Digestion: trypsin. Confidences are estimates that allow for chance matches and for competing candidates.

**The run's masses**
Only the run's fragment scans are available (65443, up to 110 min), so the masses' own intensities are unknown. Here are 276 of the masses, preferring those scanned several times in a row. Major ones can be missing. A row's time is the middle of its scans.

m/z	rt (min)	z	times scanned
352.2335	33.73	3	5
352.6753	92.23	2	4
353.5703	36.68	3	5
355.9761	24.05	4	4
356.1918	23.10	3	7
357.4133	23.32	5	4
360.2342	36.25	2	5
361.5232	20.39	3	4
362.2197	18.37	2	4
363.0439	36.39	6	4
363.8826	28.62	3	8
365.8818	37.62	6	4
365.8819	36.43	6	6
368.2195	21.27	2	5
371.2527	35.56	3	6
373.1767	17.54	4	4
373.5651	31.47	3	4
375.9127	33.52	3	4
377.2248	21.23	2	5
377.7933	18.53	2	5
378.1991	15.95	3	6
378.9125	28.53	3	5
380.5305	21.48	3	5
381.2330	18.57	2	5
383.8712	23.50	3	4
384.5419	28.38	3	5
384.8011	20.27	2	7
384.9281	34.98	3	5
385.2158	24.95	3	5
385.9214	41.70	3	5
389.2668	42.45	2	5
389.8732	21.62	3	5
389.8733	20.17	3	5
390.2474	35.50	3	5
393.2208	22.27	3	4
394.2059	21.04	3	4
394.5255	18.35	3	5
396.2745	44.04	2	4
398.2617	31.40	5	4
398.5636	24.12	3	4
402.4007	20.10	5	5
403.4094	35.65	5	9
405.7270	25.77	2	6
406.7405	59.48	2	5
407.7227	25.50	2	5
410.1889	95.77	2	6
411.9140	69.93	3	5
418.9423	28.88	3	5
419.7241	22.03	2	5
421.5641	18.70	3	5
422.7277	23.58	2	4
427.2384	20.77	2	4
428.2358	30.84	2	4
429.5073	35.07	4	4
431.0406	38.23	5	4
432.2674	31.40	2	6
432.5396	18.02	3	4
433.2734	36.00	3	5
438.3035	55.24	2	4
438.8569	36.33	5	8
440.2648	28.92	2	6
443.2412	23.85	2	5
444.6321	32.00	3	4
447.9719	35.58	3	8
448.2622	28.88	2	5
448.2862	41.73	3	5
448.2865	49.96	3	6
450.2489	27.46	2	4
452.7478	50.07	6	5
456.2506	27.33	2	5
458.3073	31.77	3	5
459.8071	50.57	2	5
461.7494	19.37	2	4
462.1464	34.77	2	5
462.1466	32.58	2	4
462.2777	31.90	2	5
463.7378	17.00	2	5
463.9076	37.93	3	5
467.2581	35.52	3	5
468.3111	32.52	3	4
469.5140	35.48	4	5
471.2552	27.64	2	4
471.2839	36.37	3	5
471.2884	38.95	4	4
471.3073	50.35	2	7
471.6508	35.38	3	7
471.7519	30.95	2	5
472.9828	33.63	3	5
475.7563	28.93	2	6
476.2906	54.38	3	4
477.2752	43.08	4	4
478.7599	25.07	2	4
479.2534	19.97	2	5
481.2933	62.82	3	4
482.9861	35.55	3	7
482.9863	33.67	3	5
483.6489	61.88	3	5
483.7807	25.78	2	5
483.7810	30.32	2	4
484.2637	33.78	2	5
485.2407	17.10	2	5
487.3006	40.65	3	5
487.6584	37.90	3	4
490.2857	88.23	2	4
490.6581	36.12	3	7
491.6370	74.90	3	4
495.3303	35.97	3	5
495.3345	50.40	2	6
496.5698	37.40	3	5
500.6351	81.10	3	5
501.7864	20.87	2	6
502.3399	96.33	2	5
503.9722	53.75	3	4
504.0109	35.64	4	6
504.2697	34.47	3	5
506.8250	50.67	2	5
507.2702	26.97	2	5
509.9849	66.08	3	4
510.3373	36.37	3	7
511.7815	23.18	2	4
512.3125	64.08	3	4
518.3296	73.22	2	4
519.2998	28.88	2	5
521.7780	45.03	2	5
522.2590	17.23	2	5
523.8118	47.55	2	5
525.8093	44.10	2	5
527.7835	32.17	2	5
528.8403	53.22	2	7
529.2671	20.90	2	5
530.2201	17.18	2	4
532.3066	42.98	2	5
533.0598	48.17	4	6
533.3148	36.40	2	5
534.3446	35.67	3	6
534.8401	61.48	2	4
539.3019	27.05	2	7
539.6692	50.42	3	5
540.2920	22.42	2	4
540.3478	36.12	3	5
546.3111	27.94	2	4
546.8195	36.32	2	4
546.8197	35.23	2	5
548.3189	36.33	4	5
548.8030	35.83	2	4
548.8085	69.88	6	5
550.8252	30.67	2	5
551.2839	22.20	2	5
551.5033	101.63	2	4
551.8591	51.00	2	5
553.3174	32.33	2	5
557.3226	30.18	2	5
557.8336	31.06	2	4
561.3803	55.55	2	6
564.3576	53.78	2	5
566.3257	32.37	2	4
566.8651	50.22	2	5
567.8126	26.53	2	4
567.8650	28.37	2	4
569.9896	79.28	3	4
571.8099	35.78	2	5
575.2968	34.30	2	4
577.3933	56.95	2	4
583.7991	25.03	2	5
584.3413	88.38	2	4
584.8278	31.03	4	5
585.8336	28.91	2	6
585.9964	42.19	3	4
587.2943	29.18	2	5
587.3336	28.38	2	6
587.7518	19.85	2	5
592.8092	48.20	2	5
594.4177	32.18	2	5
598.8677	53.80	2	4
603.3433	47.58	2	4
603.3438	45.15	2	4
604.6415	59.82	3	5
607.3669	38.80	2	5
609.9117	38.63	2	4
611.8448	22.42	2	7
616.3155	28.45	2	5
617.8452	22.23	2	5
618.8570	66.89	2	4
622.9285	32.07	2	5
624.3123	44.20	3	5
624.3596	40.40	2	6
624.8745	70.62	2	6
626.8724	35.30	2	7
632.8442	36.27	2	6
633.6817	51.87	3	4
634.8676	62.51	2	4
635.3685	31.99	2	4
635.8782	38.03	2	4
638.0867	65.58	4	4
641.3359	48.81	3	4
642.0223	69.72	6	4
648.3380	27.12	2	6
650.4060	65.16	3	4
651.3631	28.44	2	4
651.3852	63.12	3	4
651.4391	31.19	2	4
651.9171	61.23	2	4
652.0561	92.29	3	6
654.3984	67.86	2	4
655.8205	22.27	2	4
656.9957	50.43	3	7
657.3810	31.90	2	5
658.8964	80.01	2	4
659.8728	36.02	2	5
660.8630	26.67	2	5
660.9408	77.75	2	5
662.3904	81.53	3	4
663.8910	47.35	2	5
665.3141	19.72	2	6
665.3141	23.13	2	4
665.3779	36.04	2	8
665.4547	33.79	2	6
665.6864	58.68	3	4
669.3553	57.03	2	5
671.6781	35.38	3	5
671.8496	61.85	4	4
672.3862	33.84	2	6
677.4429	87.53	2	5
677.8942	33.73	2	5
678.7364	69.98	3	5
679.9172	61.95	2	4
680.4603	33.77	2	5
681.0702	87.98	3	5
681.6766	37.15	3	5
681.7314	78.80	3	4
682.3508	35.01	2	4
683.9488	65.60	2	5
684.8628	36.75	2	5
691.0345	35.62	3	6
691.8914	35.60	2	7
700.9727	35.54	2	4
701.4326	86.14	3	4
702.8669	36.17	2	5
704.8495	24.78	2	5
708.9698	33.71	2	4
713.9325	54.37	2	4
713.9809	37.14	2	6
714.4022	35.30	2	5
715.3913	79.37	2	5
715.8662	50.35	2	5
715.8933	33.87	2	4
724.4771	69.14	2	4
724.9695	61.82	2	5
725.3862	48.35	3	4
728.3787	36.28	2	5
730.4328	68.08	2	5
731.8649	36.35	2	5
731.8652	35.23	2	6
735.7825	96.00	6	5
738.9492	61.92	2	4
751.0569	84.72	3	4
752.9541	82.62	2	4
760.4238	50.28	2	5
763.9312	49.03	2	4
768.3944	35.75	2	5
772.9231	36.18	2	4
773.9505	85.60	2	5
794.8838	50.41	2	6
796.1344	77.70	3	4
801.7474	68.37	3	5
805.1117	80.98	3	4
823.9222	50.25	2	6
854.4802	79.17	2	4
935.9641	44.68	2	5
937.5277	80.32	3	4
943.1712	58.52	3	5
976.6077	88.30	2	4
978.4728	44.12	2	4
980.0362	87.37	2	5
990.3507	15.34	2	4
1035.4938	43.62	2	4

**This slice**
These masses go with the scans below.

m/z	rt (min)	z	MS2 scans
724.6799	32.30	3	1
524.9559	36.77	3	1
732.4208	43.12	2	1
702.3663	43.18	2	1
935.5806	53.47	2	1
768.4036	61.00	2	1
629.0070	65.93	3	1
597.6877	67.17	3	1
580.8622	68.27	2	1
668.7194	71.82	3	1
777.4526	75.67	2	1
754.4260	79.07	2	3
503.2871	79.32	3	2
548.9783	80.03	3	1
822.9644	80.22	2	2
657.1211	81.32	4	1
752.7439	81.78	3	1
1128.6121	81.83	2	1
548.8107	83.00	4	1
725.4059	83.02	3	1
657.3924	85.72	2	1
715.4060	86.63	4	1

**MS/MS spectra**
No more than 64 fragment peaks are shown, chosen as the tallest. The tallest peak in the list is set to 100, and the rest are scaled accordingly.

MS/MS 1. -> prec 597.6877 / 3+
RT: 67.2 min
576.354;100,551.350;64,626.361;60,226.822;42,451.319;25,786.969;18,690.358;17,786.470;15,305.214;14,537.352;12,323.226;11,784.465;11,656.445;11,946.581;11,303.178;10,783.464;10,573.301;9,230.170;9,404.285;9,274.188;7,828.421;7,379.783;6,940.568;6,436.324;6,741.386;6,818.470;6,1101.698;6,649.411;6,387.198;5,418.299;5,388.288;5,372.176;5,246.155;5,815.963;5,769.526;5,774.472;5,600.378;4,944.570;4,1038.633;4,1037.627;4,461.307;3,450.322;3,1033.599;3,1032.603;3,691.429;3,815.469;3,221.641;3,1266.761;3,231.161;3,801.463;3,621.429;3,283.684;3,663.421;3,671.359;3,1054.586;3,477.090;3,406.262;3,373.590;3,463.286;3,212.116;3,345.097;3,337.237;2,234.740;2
Fragment ions: 231.16 b1++ | 246.16 y2 | 305.21 tag ion | 337.24 b3++ | 450.32 b5++ | 551.35 b7++ | 576.35 precursor-CH4SO+++ | 626.36 y6-CH4SO | 649.41 b9++ | 656.45 b3-NH3 | 690.36 y6 | 691.43 b10-NH3++ | 741.39 y7-CH4SO | 769.53 b4-NH3 | 828.42 y8-CH4SO | 1054.59 y10-CH4SO | 1101.70 b7
Hits: {"[TMTpro]-RLVLLSDPVTM[Oxidation]AR": "fairly high"}

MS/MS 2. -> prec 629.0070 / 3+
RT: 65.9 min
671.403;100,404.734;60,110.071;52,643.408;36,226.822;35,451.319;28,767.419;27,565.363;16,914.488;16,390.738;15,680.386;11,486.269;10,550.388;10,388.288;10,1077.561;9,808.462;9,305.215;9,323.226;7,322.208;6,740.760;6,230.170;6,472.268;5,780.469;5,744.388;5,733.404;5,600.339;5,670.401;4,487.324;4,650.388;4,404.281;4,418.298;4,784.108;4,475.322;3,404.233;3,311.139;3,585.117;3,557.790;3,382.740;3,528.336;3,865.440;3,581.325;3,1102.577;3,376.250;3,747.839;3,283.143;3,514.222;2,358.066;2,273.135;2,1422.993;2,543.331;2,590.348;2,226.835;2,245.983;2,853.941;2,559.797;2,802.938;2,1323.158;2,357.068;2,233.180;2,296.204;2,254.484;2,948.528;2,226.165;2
Fragment ions: 110.07 H immonium | 226.17 y1++ | 283.14 internal YF-CO | 305.22 tag ion | 311.14 internal YF | 404.28 b1 | 404.73 b5++ | 451.32 y1 | 486.27 b6++ | 559.80 b7++ | 565.36 y2 | 643.41 a4 | 671.40 b4 | 680.39 y3 | 767.42 y4 | 780.47 a5 | 808.46 b5 | 914.49 y5 | 1077.56 y6
Hits: {"[TMTpro]-VD[Dehydrated]GLHYFSDNK[TMTpro]": "fairly high"}

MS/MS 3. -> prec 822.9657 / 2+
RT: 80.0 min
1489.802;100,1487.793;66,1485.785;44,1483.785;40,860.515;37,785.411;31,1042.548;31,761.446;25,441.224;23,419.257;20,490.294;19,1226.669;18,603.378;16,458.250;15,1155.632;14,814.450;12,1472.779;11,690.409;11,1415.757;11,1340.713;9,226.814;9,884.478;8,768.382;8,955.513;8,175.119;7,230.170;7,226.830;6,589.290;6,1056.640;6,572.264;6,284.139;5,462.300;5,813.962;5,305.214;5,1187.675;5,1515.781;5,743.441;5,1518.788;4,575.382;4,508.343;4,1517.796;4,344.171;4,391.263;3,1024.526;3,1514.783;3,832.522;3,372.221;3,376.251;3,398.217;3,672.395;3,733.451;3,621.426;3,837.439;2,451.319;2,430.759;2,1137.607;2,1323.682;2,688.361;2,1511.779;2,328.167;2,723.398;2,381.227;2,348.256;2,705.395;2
Fragment ions: 175.12 y1 | 284.14 internal PW | 305.21 tag ion | 328.17 internal PVM | 344.17 y2-NH3 | 391.26 a1 | 419.26 b1 | 441.22 y3-NH3 | 458.25 y3 | 462.30 a2 | 490.29 b2 | 572.26 y4-NH3 | 575.38 a3 | 589.29 y4 | 603.38 b3 | 672.40 b4-H2O | 688.36 y5 | 690.41 b4 | 733.45 a5 | 743.44 b5-H2O | 761.45 b5 | 768.38 y6-NH3 | 785.41 y6 | 813.96 precursor-H2O++ | 814.45 precursor-NH3++ | 832.52 a6 | 860.52 b6 | 884.48 y7 | 955.51 y8 | 1042.55 y9 | 1056.64 b8 | 1155.63 y10 | 1187.68 b9 | 1226.67 y11
Hits: {"[TMTpro]-NAISAVPVMPWR": "high"}

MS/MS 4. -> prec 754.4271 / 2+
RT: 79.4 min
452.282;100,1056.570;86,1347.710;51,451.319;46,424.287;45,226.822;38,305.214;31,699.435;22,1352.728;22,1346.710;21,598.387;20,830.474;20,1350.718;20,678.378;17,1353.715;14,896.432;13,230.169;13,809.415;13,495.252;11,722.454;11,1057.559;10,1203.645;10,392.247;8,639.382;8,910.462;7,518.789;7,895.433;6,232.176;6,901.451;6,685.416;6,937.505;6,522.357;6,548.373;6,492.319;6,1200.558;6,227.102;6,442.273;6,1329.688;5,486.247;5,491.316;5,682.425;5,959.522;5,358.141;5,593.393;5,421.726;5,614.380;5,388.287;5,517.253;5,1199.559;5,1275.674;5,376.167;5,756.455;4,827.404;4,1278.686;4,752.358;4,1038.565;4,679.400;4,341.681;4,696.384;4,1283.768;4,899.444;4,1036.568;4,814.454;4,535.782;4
Fragment ions: 227.10 internal PE | 305.21 tag ion | 358.14 internal PEM | 424.29 a1 | 451.32 y1 | 452.28 b1 | 598.39 y2 | 678.38 b3 | 699.44 y3 | 809.42 b4 | 830.47 y4 | 910.46 b5 | 959.52 y5 | 1038.57 y6-H2O | 1056.57 y6
Hits: {"[TMTpro]-FPEMTFK[TMTpro]": "high"}

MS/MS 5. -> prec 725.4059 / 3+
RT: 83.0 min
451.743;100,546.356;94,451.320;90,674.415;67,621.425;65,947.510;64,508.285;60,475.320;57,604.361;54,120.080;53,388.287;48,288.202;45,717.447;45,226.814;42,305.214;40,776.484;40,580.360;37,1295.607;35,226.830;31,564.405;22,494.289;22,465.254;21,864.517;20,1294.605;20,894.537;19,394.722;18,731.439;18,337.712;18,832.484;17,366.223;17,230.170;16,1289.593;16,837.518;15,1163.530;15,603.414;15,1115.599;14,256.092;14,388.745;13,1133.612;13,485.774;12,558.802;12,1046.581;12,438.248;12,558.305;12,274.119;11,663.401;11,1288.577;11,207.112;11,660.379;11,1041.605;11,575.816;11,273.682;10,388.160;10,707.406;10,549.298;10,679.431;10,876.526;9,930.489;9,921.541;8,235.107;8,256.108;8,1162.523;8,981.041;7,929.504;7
Fragment ions: 120.08 F immonium | 256.11 internal FGS[Dehydrated]-H2O | 274.12 internal FGS[Dehydrated] | 305.21 tag ion | 451.32 y1 | 475.32 b2 | 546.36 b3 | 564.41 y2 | 603.41 y3-H2O | 621.43 y3 | 674.42 b4 | 731.44 b5 | 832.48 b6 | 837.52 y5 | 876.53 y6-H2O | 894.54 y6 | 929.50 b7-H2O | 930.49 b7-NH3 | 947.51 b7 | 1041.61 y7 | 1046.58 b8 | 1115.60 b9-H2O | 1133.61 b9
Hits: {"[TMTpro]-GLAQGTDVSFGS[Dehydrated]FGLK[TMTpro]": "fairly high"}

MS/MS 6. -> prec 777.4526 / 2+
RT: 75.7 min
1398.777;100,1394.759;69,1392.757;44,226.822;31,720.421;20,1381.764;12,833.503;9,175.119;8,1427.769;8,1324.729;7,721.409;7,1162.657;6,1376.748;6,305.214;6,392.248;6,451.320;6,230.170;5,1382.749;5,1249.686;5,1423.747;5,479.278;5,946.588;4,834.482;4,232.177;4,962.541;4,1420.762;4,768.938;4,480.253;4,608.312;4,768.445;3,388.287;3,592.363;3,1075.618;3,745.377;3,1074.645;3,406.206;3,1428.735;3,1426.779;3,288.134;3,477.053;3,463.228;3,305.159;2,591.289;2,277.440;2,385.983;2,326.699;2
Fragment ions: 175.12 y1 | 305.16 y2-NH3 | 305.21 tag ion | 392.25 b1 | 406.21 y3-NH3 | 463.23 y4-NH3 | 479.28 b2 | 480.25 y4 | 591.29 y5-NH3 | 592.36 b3 | 608.31 y5 | 720.42 b4 | 768.45 precursor-H2O++ | 768.94 precursor-NH3++ | 833.50 b5 | 834.48 y7 | 946.59 b6 | 962.54 y8 | 1074.65 b7 | 1075.62 y9 | 1162.66 y10
Hits: {"[TMTpro]-SSLQILQGTFR": "high"}

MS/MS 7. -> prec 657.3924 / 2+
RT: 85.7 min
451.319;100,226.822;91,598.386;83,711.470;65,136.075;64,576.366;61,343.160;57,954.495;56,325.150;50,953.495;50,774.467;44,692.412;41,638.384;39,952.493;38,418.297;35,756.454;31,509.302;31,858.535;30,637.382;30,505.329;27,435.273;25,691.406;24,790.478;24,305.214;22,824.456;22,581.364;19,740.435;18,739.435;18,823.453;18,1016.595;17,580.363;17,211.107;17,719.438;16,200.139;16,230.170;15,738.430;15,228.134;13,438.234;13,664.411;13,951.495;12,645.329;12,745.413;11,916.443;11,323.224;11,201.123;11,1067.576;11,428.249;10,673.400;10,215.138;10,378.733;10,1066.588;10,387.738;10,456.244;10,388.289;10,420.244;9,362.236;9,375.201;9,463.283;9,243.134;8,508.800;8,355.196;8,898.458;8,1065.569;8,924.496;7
Fragment ions: 201.12 a2 | 211.11 b2-H2O | 305.21 tag ion | 325.15 b3-H2O | 343.16 b3 | 375.20 internal NLF | 428.25 a4 | 438.23 b4-H2O | 451.32 y1 | 456.24 b4 | 581.36 y2-NH3 | 598.39 y2 | 711.47 y3 | 858.54 y4
Hits: {"EVNLFLFK[TMTpro]": "high"}

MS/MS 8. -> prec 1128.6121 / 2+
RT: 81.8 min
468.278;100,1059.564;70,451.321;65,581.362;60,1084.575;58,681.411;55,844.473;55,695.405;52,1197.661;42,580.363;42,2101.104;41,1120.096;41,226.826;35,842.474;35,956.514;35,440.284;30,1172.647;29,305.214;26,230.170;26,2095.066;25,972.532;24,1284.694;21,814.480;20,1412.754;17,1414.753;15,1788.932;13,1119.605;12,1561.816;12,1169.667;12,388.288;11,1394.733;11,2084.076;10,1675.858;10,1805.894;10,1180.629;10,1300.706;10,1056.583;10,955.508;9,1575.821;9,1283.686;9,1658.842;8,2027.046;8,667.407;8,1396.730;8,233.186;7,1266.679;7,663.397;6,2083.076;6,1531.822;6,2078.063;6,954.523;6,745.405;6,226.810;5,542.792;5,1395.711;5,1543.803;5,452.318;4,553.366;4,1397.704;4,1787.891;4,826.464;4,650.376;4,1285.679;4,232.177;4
Fragment ions: 305.21 tag ion | 440.28 a1 | 451.32 y1 | 468.28 b1 | 553.37 a2 | 580.36 y2 | 581.36 b2 | 663.40 y3-H2O | 667.41 a3 | 681.41 y3 | 695.41 b3 | 814.48 a4 | 826.46 y4-H2O | 842.47 b4 | 844.47 y4 | 954.52 y5-H2O | 955.51 y5-NH3 | 956.51 b5 | 972.53 y5 | 1056.58 a6 | 1059.56 y6 | 1084.58 b6 | 1119.61 precursor-H2O++ | 1120.10 precursor-NH3++ | 1169.67 a7 | 1172.65 y7 | 1180.63 b7-NH3 | 1197.66 b7 | 1266.68 b8-H2O | 1283.69 y8-NH3 | 1284.69 b8 | 1300.71 y8 | 1394.73 b9-H2O | 1395.71 b9-NH3 | 1396.73 y9-H2O | 1412.75 b9 | 1414.75 y9 | 1543.80 y10-H2O | 1561.82 y10 | 1575.82 b10 | 1658.84 b11-H2O | 1675.86 y11 | 1787.89 b12-H2O | 1788.93 y12 | 1805.89 b12
Hits: {"[TMTpro]-YLNFNQLSQYTEK[TMTpro]": "high"}

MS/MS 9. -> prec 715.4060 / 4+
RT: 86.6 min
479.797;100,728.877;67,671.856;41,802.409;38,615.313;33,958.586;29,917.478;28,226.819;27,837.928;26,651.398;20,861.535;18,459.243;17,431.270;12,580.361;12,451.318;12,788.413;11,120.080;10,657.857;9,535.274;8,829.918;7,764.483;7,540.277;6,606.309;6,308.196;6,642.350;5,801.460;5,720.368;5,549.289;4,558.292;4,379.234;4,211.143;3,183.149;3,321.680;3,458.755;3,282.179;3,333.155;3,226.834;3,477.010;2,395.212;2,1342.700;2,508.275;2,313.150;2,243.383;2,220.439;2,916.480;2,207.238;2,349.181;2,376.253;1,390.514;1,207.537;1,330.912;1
Fragment ions: 120.08 F immonium | 183.15 internal LP-CO | 211.14 internal LP | 282.18 internal PLA | 308.20 internal LPP | 313.15 internal PTN | 321.68 b3++ | 333.16 internal NFA | 376.25 b1 | 379.23 internal PPLA | 395.21 b4++ | 431.27 y5++ | 451.32 y1 | 459.24 b5++ | 479.80 y6++ | 508.28 internal PPLAE | 540.28 internal PTNIN | 549.29 b7-H2O++ | 558.29 b7++ | 580.36 y2 | 606.31 b8-H2O++ | 615.31 b8++ | 642.35 b3 | 651.40 y3 | 671.86 b9++ | 720.37 b10-NH3++ | 728.88 b10++ | 764.48 y4 | 802.41 b11++ | 837.93 b12++ | 861.54 y5 | 917.48 b5 | 958.59 y6 | 1342.70 b9
Hits: {"[TMTpro]-AEHFQPTNINFALLPPLAEK[TMTpro]": "high"}

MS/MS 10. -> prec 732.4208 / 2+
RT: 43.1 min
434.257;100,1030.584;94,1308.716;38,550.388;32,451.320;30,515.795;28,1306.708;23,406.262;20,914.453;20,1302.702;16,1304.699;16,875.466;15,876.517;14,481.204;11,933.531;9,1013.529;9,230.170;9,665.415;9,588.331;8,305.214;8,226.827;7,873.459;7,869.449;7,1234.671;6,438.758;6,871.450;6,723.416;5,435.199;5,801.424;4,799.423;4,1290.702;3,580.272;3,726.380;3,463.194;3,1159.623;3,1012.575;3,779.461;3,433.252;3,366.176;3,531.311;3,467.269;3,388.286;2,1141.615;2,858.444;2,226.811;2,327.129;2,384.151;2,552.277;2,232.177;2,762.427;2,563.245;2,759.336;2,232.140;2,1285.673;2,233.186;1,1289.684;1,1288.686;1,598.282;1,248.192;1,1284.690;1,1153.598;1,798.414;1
Fragment ions: 305.21 tag ion | 327.13 internal PND | 366.18 internal PGPN | 384.15 internal GPND | 406.26 a1 | 434.26 b1 | 438.76 y5++ | 451.32 y1 | 467.27 y6++ | 481.20 internal PGPND | 515.80 y7++ | 531.31 b2 | 550.39 y2 | 580.27 internal PGPNDV | 588.33 b3 | 665.42 y3 | 723.42 precursor-H2O++ | 762.43 y4-NH3 | 779.46 y4 | 799.42 b5 | 876.52 y5 | 914.45 b6 | 933.53 y6 | 1012.58 y7-H2O | 1013.53 b7 | 1030.58 y7
Hits: {"[TMTpro]-EPGPNDVK[TMTpro]": "high"}

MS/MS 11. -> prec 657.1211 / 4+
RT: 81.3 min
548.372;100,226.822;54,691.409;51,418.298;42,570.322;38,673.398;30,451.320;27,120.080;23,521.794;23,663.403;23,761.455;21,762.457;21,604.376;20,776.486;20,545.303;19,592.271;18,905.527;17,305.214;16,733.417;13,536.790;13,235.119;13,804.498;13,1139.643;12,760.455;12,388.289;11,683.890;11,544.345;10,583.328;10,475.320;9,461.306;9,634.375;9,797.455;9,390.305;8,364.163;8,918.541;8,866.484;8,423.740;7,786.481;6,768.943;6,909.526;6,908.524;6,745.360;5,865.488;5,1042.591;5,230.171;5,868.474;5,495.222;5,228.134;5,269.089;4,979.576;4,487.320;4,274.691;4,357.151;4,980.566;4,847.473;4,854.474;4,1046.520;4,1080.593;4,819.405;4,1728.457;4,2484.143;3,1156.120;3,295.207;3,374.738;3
Fragment ions: 228.13 internal LN | 235.12 internal PH | 274.69 y2++ | 305.21 tag ion | 357.15 internal NNGA | 364.16 internal PHE | 390.31 a1 | 418.30 b1 | 451.32 y1 | 495.22 internal HEID | 521.79 y6++ | 548.37 y2 | 570.32 y7++ | 592.27 internal PHEID | 604.38 b2 | 663.40 y3 | 673.40 b3-H2O | 683.89 y9++ | 691.41 b3 | 733.42 y10++ | 768.94 y11++ | 776.49 y4 | 786.48 b4-H2O | 797.46 y12++ | 804.50 b4 | 854.47 y13++ | 905.53 y5 | 918.54 b5 | 1042.59 y6 | 1139.64 y7
Hits: {"[TMTpro]-IWSLNNGAVLNPHEIDPK[TMTpro]": "high"}

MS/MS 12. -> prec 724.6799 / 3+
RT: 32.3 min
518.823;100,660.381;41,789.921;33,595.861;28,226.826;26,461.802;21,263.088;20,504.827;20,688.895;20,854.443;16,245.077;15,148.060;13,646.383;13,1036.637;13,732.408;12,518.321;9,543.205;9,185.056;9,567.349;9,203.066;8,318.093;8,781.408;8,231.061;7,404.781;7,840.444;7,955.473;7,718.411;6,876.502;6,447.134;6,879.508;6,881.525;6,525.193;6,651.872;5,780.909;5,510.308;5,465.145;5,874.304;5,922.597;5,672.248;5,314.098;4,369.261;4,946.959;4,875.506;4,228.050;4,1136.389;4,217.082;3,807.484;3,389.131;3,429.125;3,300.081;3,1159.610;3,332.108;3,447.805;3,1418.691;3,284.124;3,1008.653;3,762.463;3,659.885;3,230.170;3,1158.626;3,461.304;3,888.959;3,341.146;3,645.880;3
Fragment ions: 148.06 y1 | 185.06 internal SD-H2O | 203.07 internal SD | 217.08 internal ES | 231.06 internal DD | 245.08 y2-H2O | 263.09 y2 | 284.12 internal PGE | 300.08 internal SDD-H2O | 314.10 internal SDE-H2O | 318.09 internal SDD | 332.11 internal SDE | 341.15 internal PGEG | 369.26 b1++ | 389.13 internal EGSD | 404.78 b2++ | 447.13 y4-H2O | 461.80 b3++ | 465.15 y4 | 510.31 b4-NH3++ | 518.82 b4++ | 543.21 internal PGEGSD | 567.35 b5++ | 595.86 b6++ | 651.87 b7-NH3++ | 660.38 b7++ | 688.90 b8++ | 732.41 b9++ | 780.91 b10-H2O++ | 781.41 b10-NH3++ | 789.92 b10++ | 854.44 b11++ | 888.96 b12-H2O++ | 922.60 b3 | 946.96 b13-NH3++ | 955.47 b13++ | 1036.64 b4 | 1136.39 y11
Hits: {"[TMTpro]-K[TMTpro]ANNPGEGSDESDDE": "high"}

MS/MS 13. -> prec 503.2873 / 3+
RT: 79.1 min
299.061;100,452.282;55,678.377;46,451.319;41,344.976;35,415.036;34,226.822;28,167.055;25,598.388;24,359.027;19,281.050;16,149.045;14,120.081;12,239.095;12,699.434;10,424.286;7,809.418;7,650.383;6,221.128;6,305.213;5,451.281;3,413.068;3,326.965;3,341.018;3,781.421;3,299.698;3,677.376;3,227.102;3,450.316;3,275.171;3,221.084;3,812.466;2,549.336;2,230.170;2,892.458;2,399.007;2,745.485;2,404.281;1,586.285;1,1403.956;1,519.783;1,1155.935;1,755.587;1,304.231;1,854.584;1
The same neutral mass as scan 4, at another charge and at about the same time. Shared peaks include that scan's b1, b3, b4, y1, y2 and y3.
Fragment ions: 120.08 F immonium | 299.70 y2++ | 305.21 tag ion | 424.29 a1 | 451.32 y1 | 452.28 b1 | 519.78 y6-H2O++ | 549.34 b2 | 598.39 y2 | 650.38 a3 | 678.38 b3 | 699.43 y3 | 781.42 a4 | 809.42 b4 | 812.47 y4-H2O | 892.46 b5-H2O
Hits: {"[TMTpro]-FPEMTFK[TMTpro]": "high"}

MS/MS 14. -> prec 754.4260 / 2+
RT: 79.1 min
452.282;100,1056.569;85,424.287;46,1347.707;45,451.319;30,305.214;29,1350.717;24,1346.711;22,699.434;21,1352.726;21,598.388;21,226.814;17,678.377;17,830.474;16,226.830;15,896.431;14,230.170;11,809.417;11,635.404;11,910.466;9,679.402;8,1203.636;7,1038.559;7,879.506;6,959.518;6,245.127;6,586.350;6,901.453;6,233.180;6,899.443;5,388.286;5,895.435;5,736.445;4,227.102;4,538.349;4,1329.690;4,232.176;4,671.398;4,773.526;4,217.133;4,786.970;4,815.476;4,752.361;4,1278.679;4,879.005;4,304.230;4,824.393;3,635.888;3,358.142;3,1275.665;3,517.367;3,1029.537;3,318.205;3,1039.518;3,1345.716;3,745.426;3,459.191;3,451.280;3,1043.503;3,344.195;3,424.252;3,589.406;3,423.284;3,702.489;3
The same precursor as scan 4 and at about the same time. Shared peaks include that scan's b4, b5, y1, y2, y3, y4, y5 and y6.
Fragment ions: 227.10 internal PE | 305.21 tag ion | 358.14 internal PEM | 424.29 a1 | 451.32 y1 | 452.28 b1 | 459.19 internal PEMT | 598.39 y2 | 678.38 b3 | 699.43 y3 | 745.43 precursor-H2O++ | 809.42 b4 | 830.47 y4 | 910.47 b5 | 959.52 y5 | 1038.56 y6-H2O | 1039.52 b6-H2O | 1056.57 y6
Hits: {"[TMTpro]-FPEMTFK[TMTpro]": "high"}

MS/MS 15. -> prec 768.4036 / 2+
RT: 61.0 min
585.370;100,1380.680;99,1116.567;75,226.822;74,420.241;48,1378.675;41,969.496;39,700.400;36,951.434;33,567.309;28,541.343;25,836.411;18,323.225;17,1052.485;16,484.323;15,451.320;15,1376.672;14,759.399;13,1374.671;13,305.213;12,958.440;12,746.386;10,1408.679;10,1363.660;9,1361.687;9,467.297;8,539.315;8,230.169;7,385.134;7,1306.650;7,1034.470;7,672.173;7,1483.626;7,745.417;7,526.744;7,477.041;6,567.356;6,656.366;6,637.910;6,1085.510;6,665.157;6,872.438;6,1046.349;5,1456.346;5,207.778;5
Fragment ions: 305.21 tag ion | 385.13 internal PGDD | 420.24 b1 | 467.30 y4-NH3 | 484.32 y4 | 539.32 a2 | 567.31 b2 | 567.36 y5-H2O | 585.37 y5 | 700.40 y6 | 759.40 precursor-H2O++ | 836.41 b5 | 872.44 y8 | 951.43 b6 | 969.50 y9 | 1034.47 b7-H2O | 1052.49 b7 | 1116.57 y10 | 1361.69 b10
Hits: {"[TMTpro]-DFPGDDTPIVR": "high"}

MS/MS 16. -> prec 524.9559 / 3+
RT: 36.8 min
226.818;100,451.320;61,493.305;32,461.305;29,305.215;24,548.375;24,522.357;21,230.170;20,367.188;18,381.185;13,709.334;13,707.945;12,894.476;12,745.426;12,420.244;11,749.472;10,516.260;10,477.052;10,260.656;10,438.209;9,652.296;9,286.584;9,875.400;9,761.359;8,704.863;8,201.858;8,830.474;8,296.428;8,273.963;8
Fragment ions: no ion series assigned
Hits: unknown

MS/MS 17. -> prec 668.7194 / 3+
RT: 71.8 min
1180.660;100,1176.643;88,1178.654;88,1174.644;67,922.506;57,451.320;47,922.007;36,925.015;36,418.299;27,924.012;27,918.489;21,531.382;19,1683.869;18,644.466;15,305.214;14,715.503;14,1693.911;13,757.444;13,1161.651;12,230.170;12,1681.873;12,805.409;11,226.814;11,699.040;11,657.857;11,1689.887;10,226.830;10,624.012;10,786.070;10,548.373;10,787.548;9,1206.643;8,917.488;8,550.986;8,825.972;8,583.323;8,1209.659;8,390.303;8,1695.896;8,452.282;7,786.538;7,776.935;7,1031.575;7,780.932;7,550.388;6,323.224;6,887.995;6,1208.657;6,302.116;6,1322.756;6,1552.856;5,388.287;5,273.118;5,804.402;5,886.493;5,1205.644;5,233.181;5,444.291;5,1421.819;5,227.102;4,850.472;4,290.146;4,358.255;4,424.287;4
Fragment ions: 305.21 tag ion | 424.29 a1 | 444.29 y4 | 452.28 b1 | 583.32 b2 | 776.94 y11++ | 780.93 b8++ | 1322.76 y9 | 1421.82 y10 | 1552.86 y11
Hits: {"[TMTpro]-FMVSTEK[TMTpro]EVLGR": "fairly high"}
Another precursor seems to contribute: [TMTpro]-LILAAQMDR [z=2] - 290.15 y2 | 531.38 b2 | 644.47 b3 | 715.50 b4 | 786.54 b5 | 804.40 y7 | 917.49 y8

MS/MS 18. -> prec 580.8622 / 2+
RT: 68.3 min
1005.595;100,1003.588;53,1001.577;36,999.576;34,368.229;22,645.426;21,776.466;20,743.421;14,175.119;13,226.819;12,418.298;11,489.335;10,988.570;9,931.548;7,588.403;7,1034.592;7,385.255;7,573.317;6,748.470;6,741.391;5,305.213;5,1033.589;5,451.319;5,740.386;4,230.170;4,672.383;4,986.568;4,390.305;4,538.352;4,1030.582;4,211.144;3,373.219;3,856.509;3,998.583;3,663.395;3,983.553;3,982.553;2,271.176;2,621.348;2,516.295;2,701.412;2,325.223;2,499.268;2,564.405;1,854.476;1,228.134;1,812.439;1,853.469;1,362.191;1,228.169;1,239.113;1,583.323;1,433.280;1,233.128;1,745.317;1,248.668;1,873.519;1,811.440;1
Fragment ions: 175.12 y1 | 228.13 internal AVG | 271.18 y2-NH3 | 305.21 tag ion | 368.23 y3-NH3 | 385.26 y3 | 390.31 a1 | 418.30 b1 | 489.34 b2 | 499.27 y4-NH3 | 516.30 y4 | 573.32 y5 | 588.40 b3 | 645.43 b4 | 672.38 y6 | 743.42 y7 | 748.47 a5 | 776.47 b5 | 873.52 b6
Hits: {"[TMTpro]-LAVGMPIR": "high"}

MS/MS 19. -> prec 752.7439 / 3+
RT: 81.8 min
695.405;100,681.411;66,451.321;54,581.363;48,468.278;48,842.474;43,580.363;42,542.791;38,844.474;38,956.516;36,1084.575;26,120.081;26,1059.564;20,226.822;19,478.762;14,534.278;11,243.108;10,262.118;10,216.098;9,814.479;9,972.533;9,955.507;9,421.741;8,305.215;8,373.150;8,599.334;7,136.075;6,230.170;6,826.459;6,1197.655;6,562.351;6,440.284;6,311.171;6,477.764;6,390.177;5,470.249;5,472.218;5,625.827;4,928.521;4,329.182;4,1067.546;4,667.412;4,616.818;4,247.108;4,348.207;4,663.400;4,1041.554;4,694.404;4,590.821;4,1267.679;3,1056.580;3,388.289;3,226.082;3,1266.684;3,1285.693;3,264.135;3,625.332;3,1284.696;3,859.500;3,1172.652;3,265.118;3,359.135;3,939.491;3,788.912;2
Same neutral mass as scan 8, in a different charge state and at about the same time. Shared peaks include scan 8's b8, y1, y2, y3, y4, y5, y6 and y7.
Fragment ions: 120.08 F immonium | 136.08 Y immonium | 216.10 internal SQ | 243.11 internal NQ | 247.11 internal YT-H2O | 262.12 internal NF | 265.12 internal YT | 305.22 tag ion | 311.17 internal QLS-H2O | 329.18 internal QLS | 390.18 internal FNQ | 440.28 a1 | 451.32 y1 | 468.28 b1 | 477.76 y5-H2O++ | 562.35 y2-H2O | 580.36 y2 | 581.36 b2 | 663.40 y3-H2O | 667.41 a3 | 681.41 y3 | 695.41 b3 | 814.48 a4 | 826.46 y4-H2O | 842.47 b4 | 844.47 y4 | 928.52 a5 | 939.49 b5-NH3 | 955.51 y5-NH3 | 956.52 b5 | 972.53 y5 | 1041.55 y6-H2O | 1056.58 a6 | 1059.56 y6 | 1067.55 b6-NH3 | 1084.58 b6 | 1172.65 y7 | 1197.66 b7 | 1266.68 b8-H2O | 1267.68 b8-H2O iso1 | 1284.70 b8 | 1285.69 b8 iso1
Hits: {"[TMTpro]-YLNFNQLSQYTEK[TMTpro]": "high"}

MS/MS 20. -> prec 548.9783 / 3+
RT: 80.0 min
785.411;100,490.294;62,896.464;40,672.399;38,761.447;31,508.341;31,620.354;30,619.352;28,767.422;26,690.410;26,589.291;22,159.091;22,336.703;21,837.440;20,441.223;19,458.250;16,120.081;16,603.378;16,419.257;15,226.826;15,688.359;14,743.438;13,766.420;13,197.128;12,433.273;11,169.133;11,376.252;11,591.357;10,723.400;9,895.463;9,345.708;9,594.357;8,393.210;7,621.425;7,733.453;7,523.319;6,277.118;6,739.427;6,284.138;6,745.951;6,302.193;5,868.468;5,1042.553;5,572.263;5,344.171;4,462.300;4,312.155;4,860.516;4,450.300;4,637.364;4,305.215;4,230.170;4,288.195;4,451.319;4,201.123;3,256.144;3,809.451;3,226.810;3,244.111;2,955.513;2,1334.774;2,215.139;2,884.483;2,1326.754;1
The same neutral mass as scan 3, at another charge and at about the same time. Shared peaks include that scan's b6, y3, y4, y5, y6, y7, y8 and y9.
Fragment ions: 159.09 W immonium | 169.13 internal VP-CO | 197.13 internal VP | 201.12 internal IS | 256.14 internal PW-CO | 284.14 internal PW | 305.22 tag ion | 344.17 y2-NH3 | 393.21 y6++ | 419.26 b1 | 441.22 y3-NH3 | 458.25 y3 | 462.30 a2 | 490.29 b2 | 572.26 y4-NH3 | 589.29 y4 | 603.38 b3 | 672.40 b4-H2O | 688.36 y5 | 690.41 b4 | 733.45 a5 | 743.44 b5-H2O | 761.45 b5 | 785.41 y6 | 860.52 b6 | 884.48 y7 | 955.51 y8 | 1042.55 y9
Hits: {"[TMTpro]-NAISAVPVMPWR": "high"}

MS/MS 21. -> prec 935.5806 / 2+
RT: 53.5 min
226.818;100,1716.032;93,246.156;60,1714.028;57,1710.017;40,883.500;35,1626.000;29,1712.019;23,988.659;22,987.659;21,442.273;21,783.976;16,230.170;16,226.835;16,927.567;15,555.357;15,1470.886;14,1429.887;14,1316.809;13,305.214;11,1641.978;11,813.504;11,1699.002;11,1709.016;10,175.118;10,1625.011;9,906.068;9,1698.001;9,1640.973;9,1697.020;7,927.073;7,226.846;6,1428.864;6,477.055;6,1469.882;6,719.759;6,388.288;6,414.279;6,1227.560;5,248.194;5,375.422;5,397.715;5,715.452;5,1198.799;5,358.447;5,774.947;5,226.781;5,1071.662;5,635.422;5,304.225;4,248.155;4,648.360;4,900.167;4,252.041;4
Fragment ions: 175.12 y1 | 246.16 y2 | 305.21 tag ion | 414.28 a1 | 442.27 b1 | 555.36 b2 | 883.50 y9 | 927.07 precursor-NH3++ | 927.57 precursor-NH3++ iso1 | 987.66 b3 | 988.66 b3 iso1 | 1625.01 b10
Hits: {"[TMTpro]-HLK[TMTpro]PIALAGDAR": "fairly high"}

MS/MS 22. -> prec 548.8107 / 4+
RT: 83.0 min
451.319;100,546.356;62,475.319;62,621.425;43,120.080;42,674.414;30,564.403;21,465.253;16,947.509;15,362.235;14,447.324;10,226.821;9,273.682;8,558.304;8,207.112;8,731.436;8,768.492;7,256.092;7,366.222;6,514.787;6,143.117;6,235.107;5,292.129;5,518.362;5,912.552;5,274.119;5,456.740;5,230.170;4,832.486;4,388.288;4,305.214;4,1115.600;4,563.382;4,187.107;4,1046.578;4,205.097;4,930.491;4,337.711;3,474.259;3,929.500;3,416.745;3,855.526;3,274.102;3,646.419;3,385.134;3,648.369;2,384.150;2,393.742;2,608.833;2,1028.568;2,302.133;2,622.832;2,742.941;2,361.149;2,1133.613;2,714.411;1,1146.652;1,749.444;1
Relative to scan 5, the neutral mass is about 18.02 Da heavier. The peaks in common include that scan's b5, b6, b7, b8, b9, y1, y2 and y3. Moved by the same mass: scan 5's y5 to 855.53, y6 to 912.55.
Fragment ions: 120.08 F immonium | 187.11 internal VS | 205.10 internal FG | 207.11 internal SF-CO | 235.11 internal SF | 256.09 internal GTD-H2O | 274.10 internal GTD | 274.12 internal SFG-H2O | 292.13 internal SFG | 302.13 internal DVS | 305.21 tag ion | 362.24 b1 | 447.32 a2 | 451.32 y1 | 475.32 b2 | 518.36 a3 | 546.36 b3 | 564.40 y2 | 621.43 y3 | 646.42 a4 | 674.41 b4 | 714.41 b5-NH3 | 731.44 b5 | 768.49 y4 | 832.49 b6 | 855.53 y5 | 912.55 y6 | 929.50 b7-H2O | 930.49 b7-NH3 | 947.51 b7 | 1028.57 b8-H2O | 1046.58 b8 | 1115.60 b9-H2O | 1133.61 b9 | 1146.65 y8
Hits: {"[TMTpro]-GLAQGTDVSFGSFGLK[TMTpro]": "high"}

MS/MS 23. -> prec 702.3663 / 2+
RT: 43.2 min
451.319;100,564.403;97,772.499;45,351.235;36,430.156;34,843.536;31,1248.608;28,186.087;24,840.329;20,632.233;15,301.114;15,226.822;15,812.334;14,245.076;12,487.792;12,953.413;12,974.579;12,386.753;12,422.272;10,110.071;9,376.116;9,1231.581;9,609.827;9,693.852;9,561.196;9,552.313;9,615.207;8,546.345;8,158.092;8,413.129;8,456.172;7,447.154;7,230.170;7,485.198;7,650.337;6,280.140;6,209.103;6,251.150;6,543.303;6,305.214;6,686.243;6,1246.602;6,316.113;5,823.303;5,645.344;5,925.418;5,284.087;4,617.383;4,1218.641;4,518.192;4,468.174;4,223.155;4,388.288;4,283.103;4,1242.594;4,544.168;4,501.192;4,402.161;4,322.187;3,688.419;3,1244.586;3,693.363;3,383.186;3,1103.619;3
Fragment ions: 110.07 H immonium | 158.09 a2 | 186.09 b2 | 209.10 internal AH | 223.16 internal HL-CO | 245.08 internal DE | 251.15 internal HL | 280.14 internal AAH | 283.10 b3-H2O | 284.09 b3-NH3 | 301.11 b3 | 305.21 tag ion | 316.11 internal ADE | 322.19 internal AHL | 376.12 internal DEM | 402.16 a4 | 413.13 b4-NH3 | 422.27 y5++ | 430.16 b4 | 447.15 internal ADEM | 451.32 y1 | 487.79 y6++ | 543.30 y7-H2O++ | 544.17 b5-NH3 | 552.31 y7++ | 561.20 b5 | 564.40 y2 | 609.83 y8++ | 615.21 b6-NH3 | 632.23 b6 | 645.34 y9++ | 686.24 b7-NH3 | 693.36 precursor-H2O++ | 693.85 precursor-NH3++ | 772.50 y4 | 812.33 a8 | 823.30 b8-NH3 | 840.33 b8 | 843.54 y5 | 925.42 a9 | 953.41 b9 | 974.58 y6 | 1103.62 y7 | 1218.64 y8
Hits: {"NADEMAAHLK[TMTpro]": "high"}

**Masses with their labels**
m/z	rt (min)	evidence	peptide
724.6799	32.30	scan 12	[TMTpro]-K[TMTpro]ANNPGEGSDESDDE
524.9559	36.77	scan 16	unknown
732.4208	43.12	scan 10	[TMTpro]-EPGPNDVK[TMTpro]
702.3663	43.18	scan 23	NADEMAAHLK[TMTpro]
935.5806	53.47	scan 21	[TMTpro]-HLK[TMTpro]PIALAGDAR
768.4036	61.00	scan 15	[TMTpro]-DFPGDDTPIVR
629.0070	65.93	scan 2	[TMTpro]-VD[Dehydrated]GLHYFSDNK[TMTpro]
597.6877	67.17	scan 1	[TMTpro]-RLVLLSDPVTM[Oxidation]AR
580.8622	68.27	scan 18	[TMTpro]-LAVGMPIR
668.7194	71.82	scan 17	[TMTpro]-FMVSTEK[TMTpro]EVLGR
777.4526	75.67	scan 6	[TMTpro]-SSLQILQGTFR
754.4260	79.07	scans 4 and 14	[TMTpro]-FPEMTFK[TMTpro]
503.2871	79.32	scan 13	[TMTpro]-FPEMTFK[TMTpro]
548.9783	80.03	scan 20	[TMTpro]-NAISAVPVMPWR
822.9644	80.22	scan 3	[TMTpro]-NAISAVPVMPWR
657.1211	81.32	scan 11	[TMTpro]-IWSLNNGAVLNPHEIDPK[TMTpro]
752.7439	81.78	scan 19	[TMTpro]-YLNFNQLSQYTEK[TMTpro]
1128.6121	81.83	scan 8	[TMTpro]-YLNFNQLSQYTEK[TMTpro]
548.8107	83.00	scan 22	[TMTpro]-GLAQGTDVSFGSFGLK[TMTpro]
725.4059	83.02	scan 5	[TMTpro]-GLAQGTDVSFGS[Dehydrated]FGLK[TMTpro]
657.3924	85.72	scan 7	EVNLFLFK[TMTpro]
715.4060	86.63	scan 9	[TMTpro]-AEHFQPTNINFALLPPLAEK[TMTpro]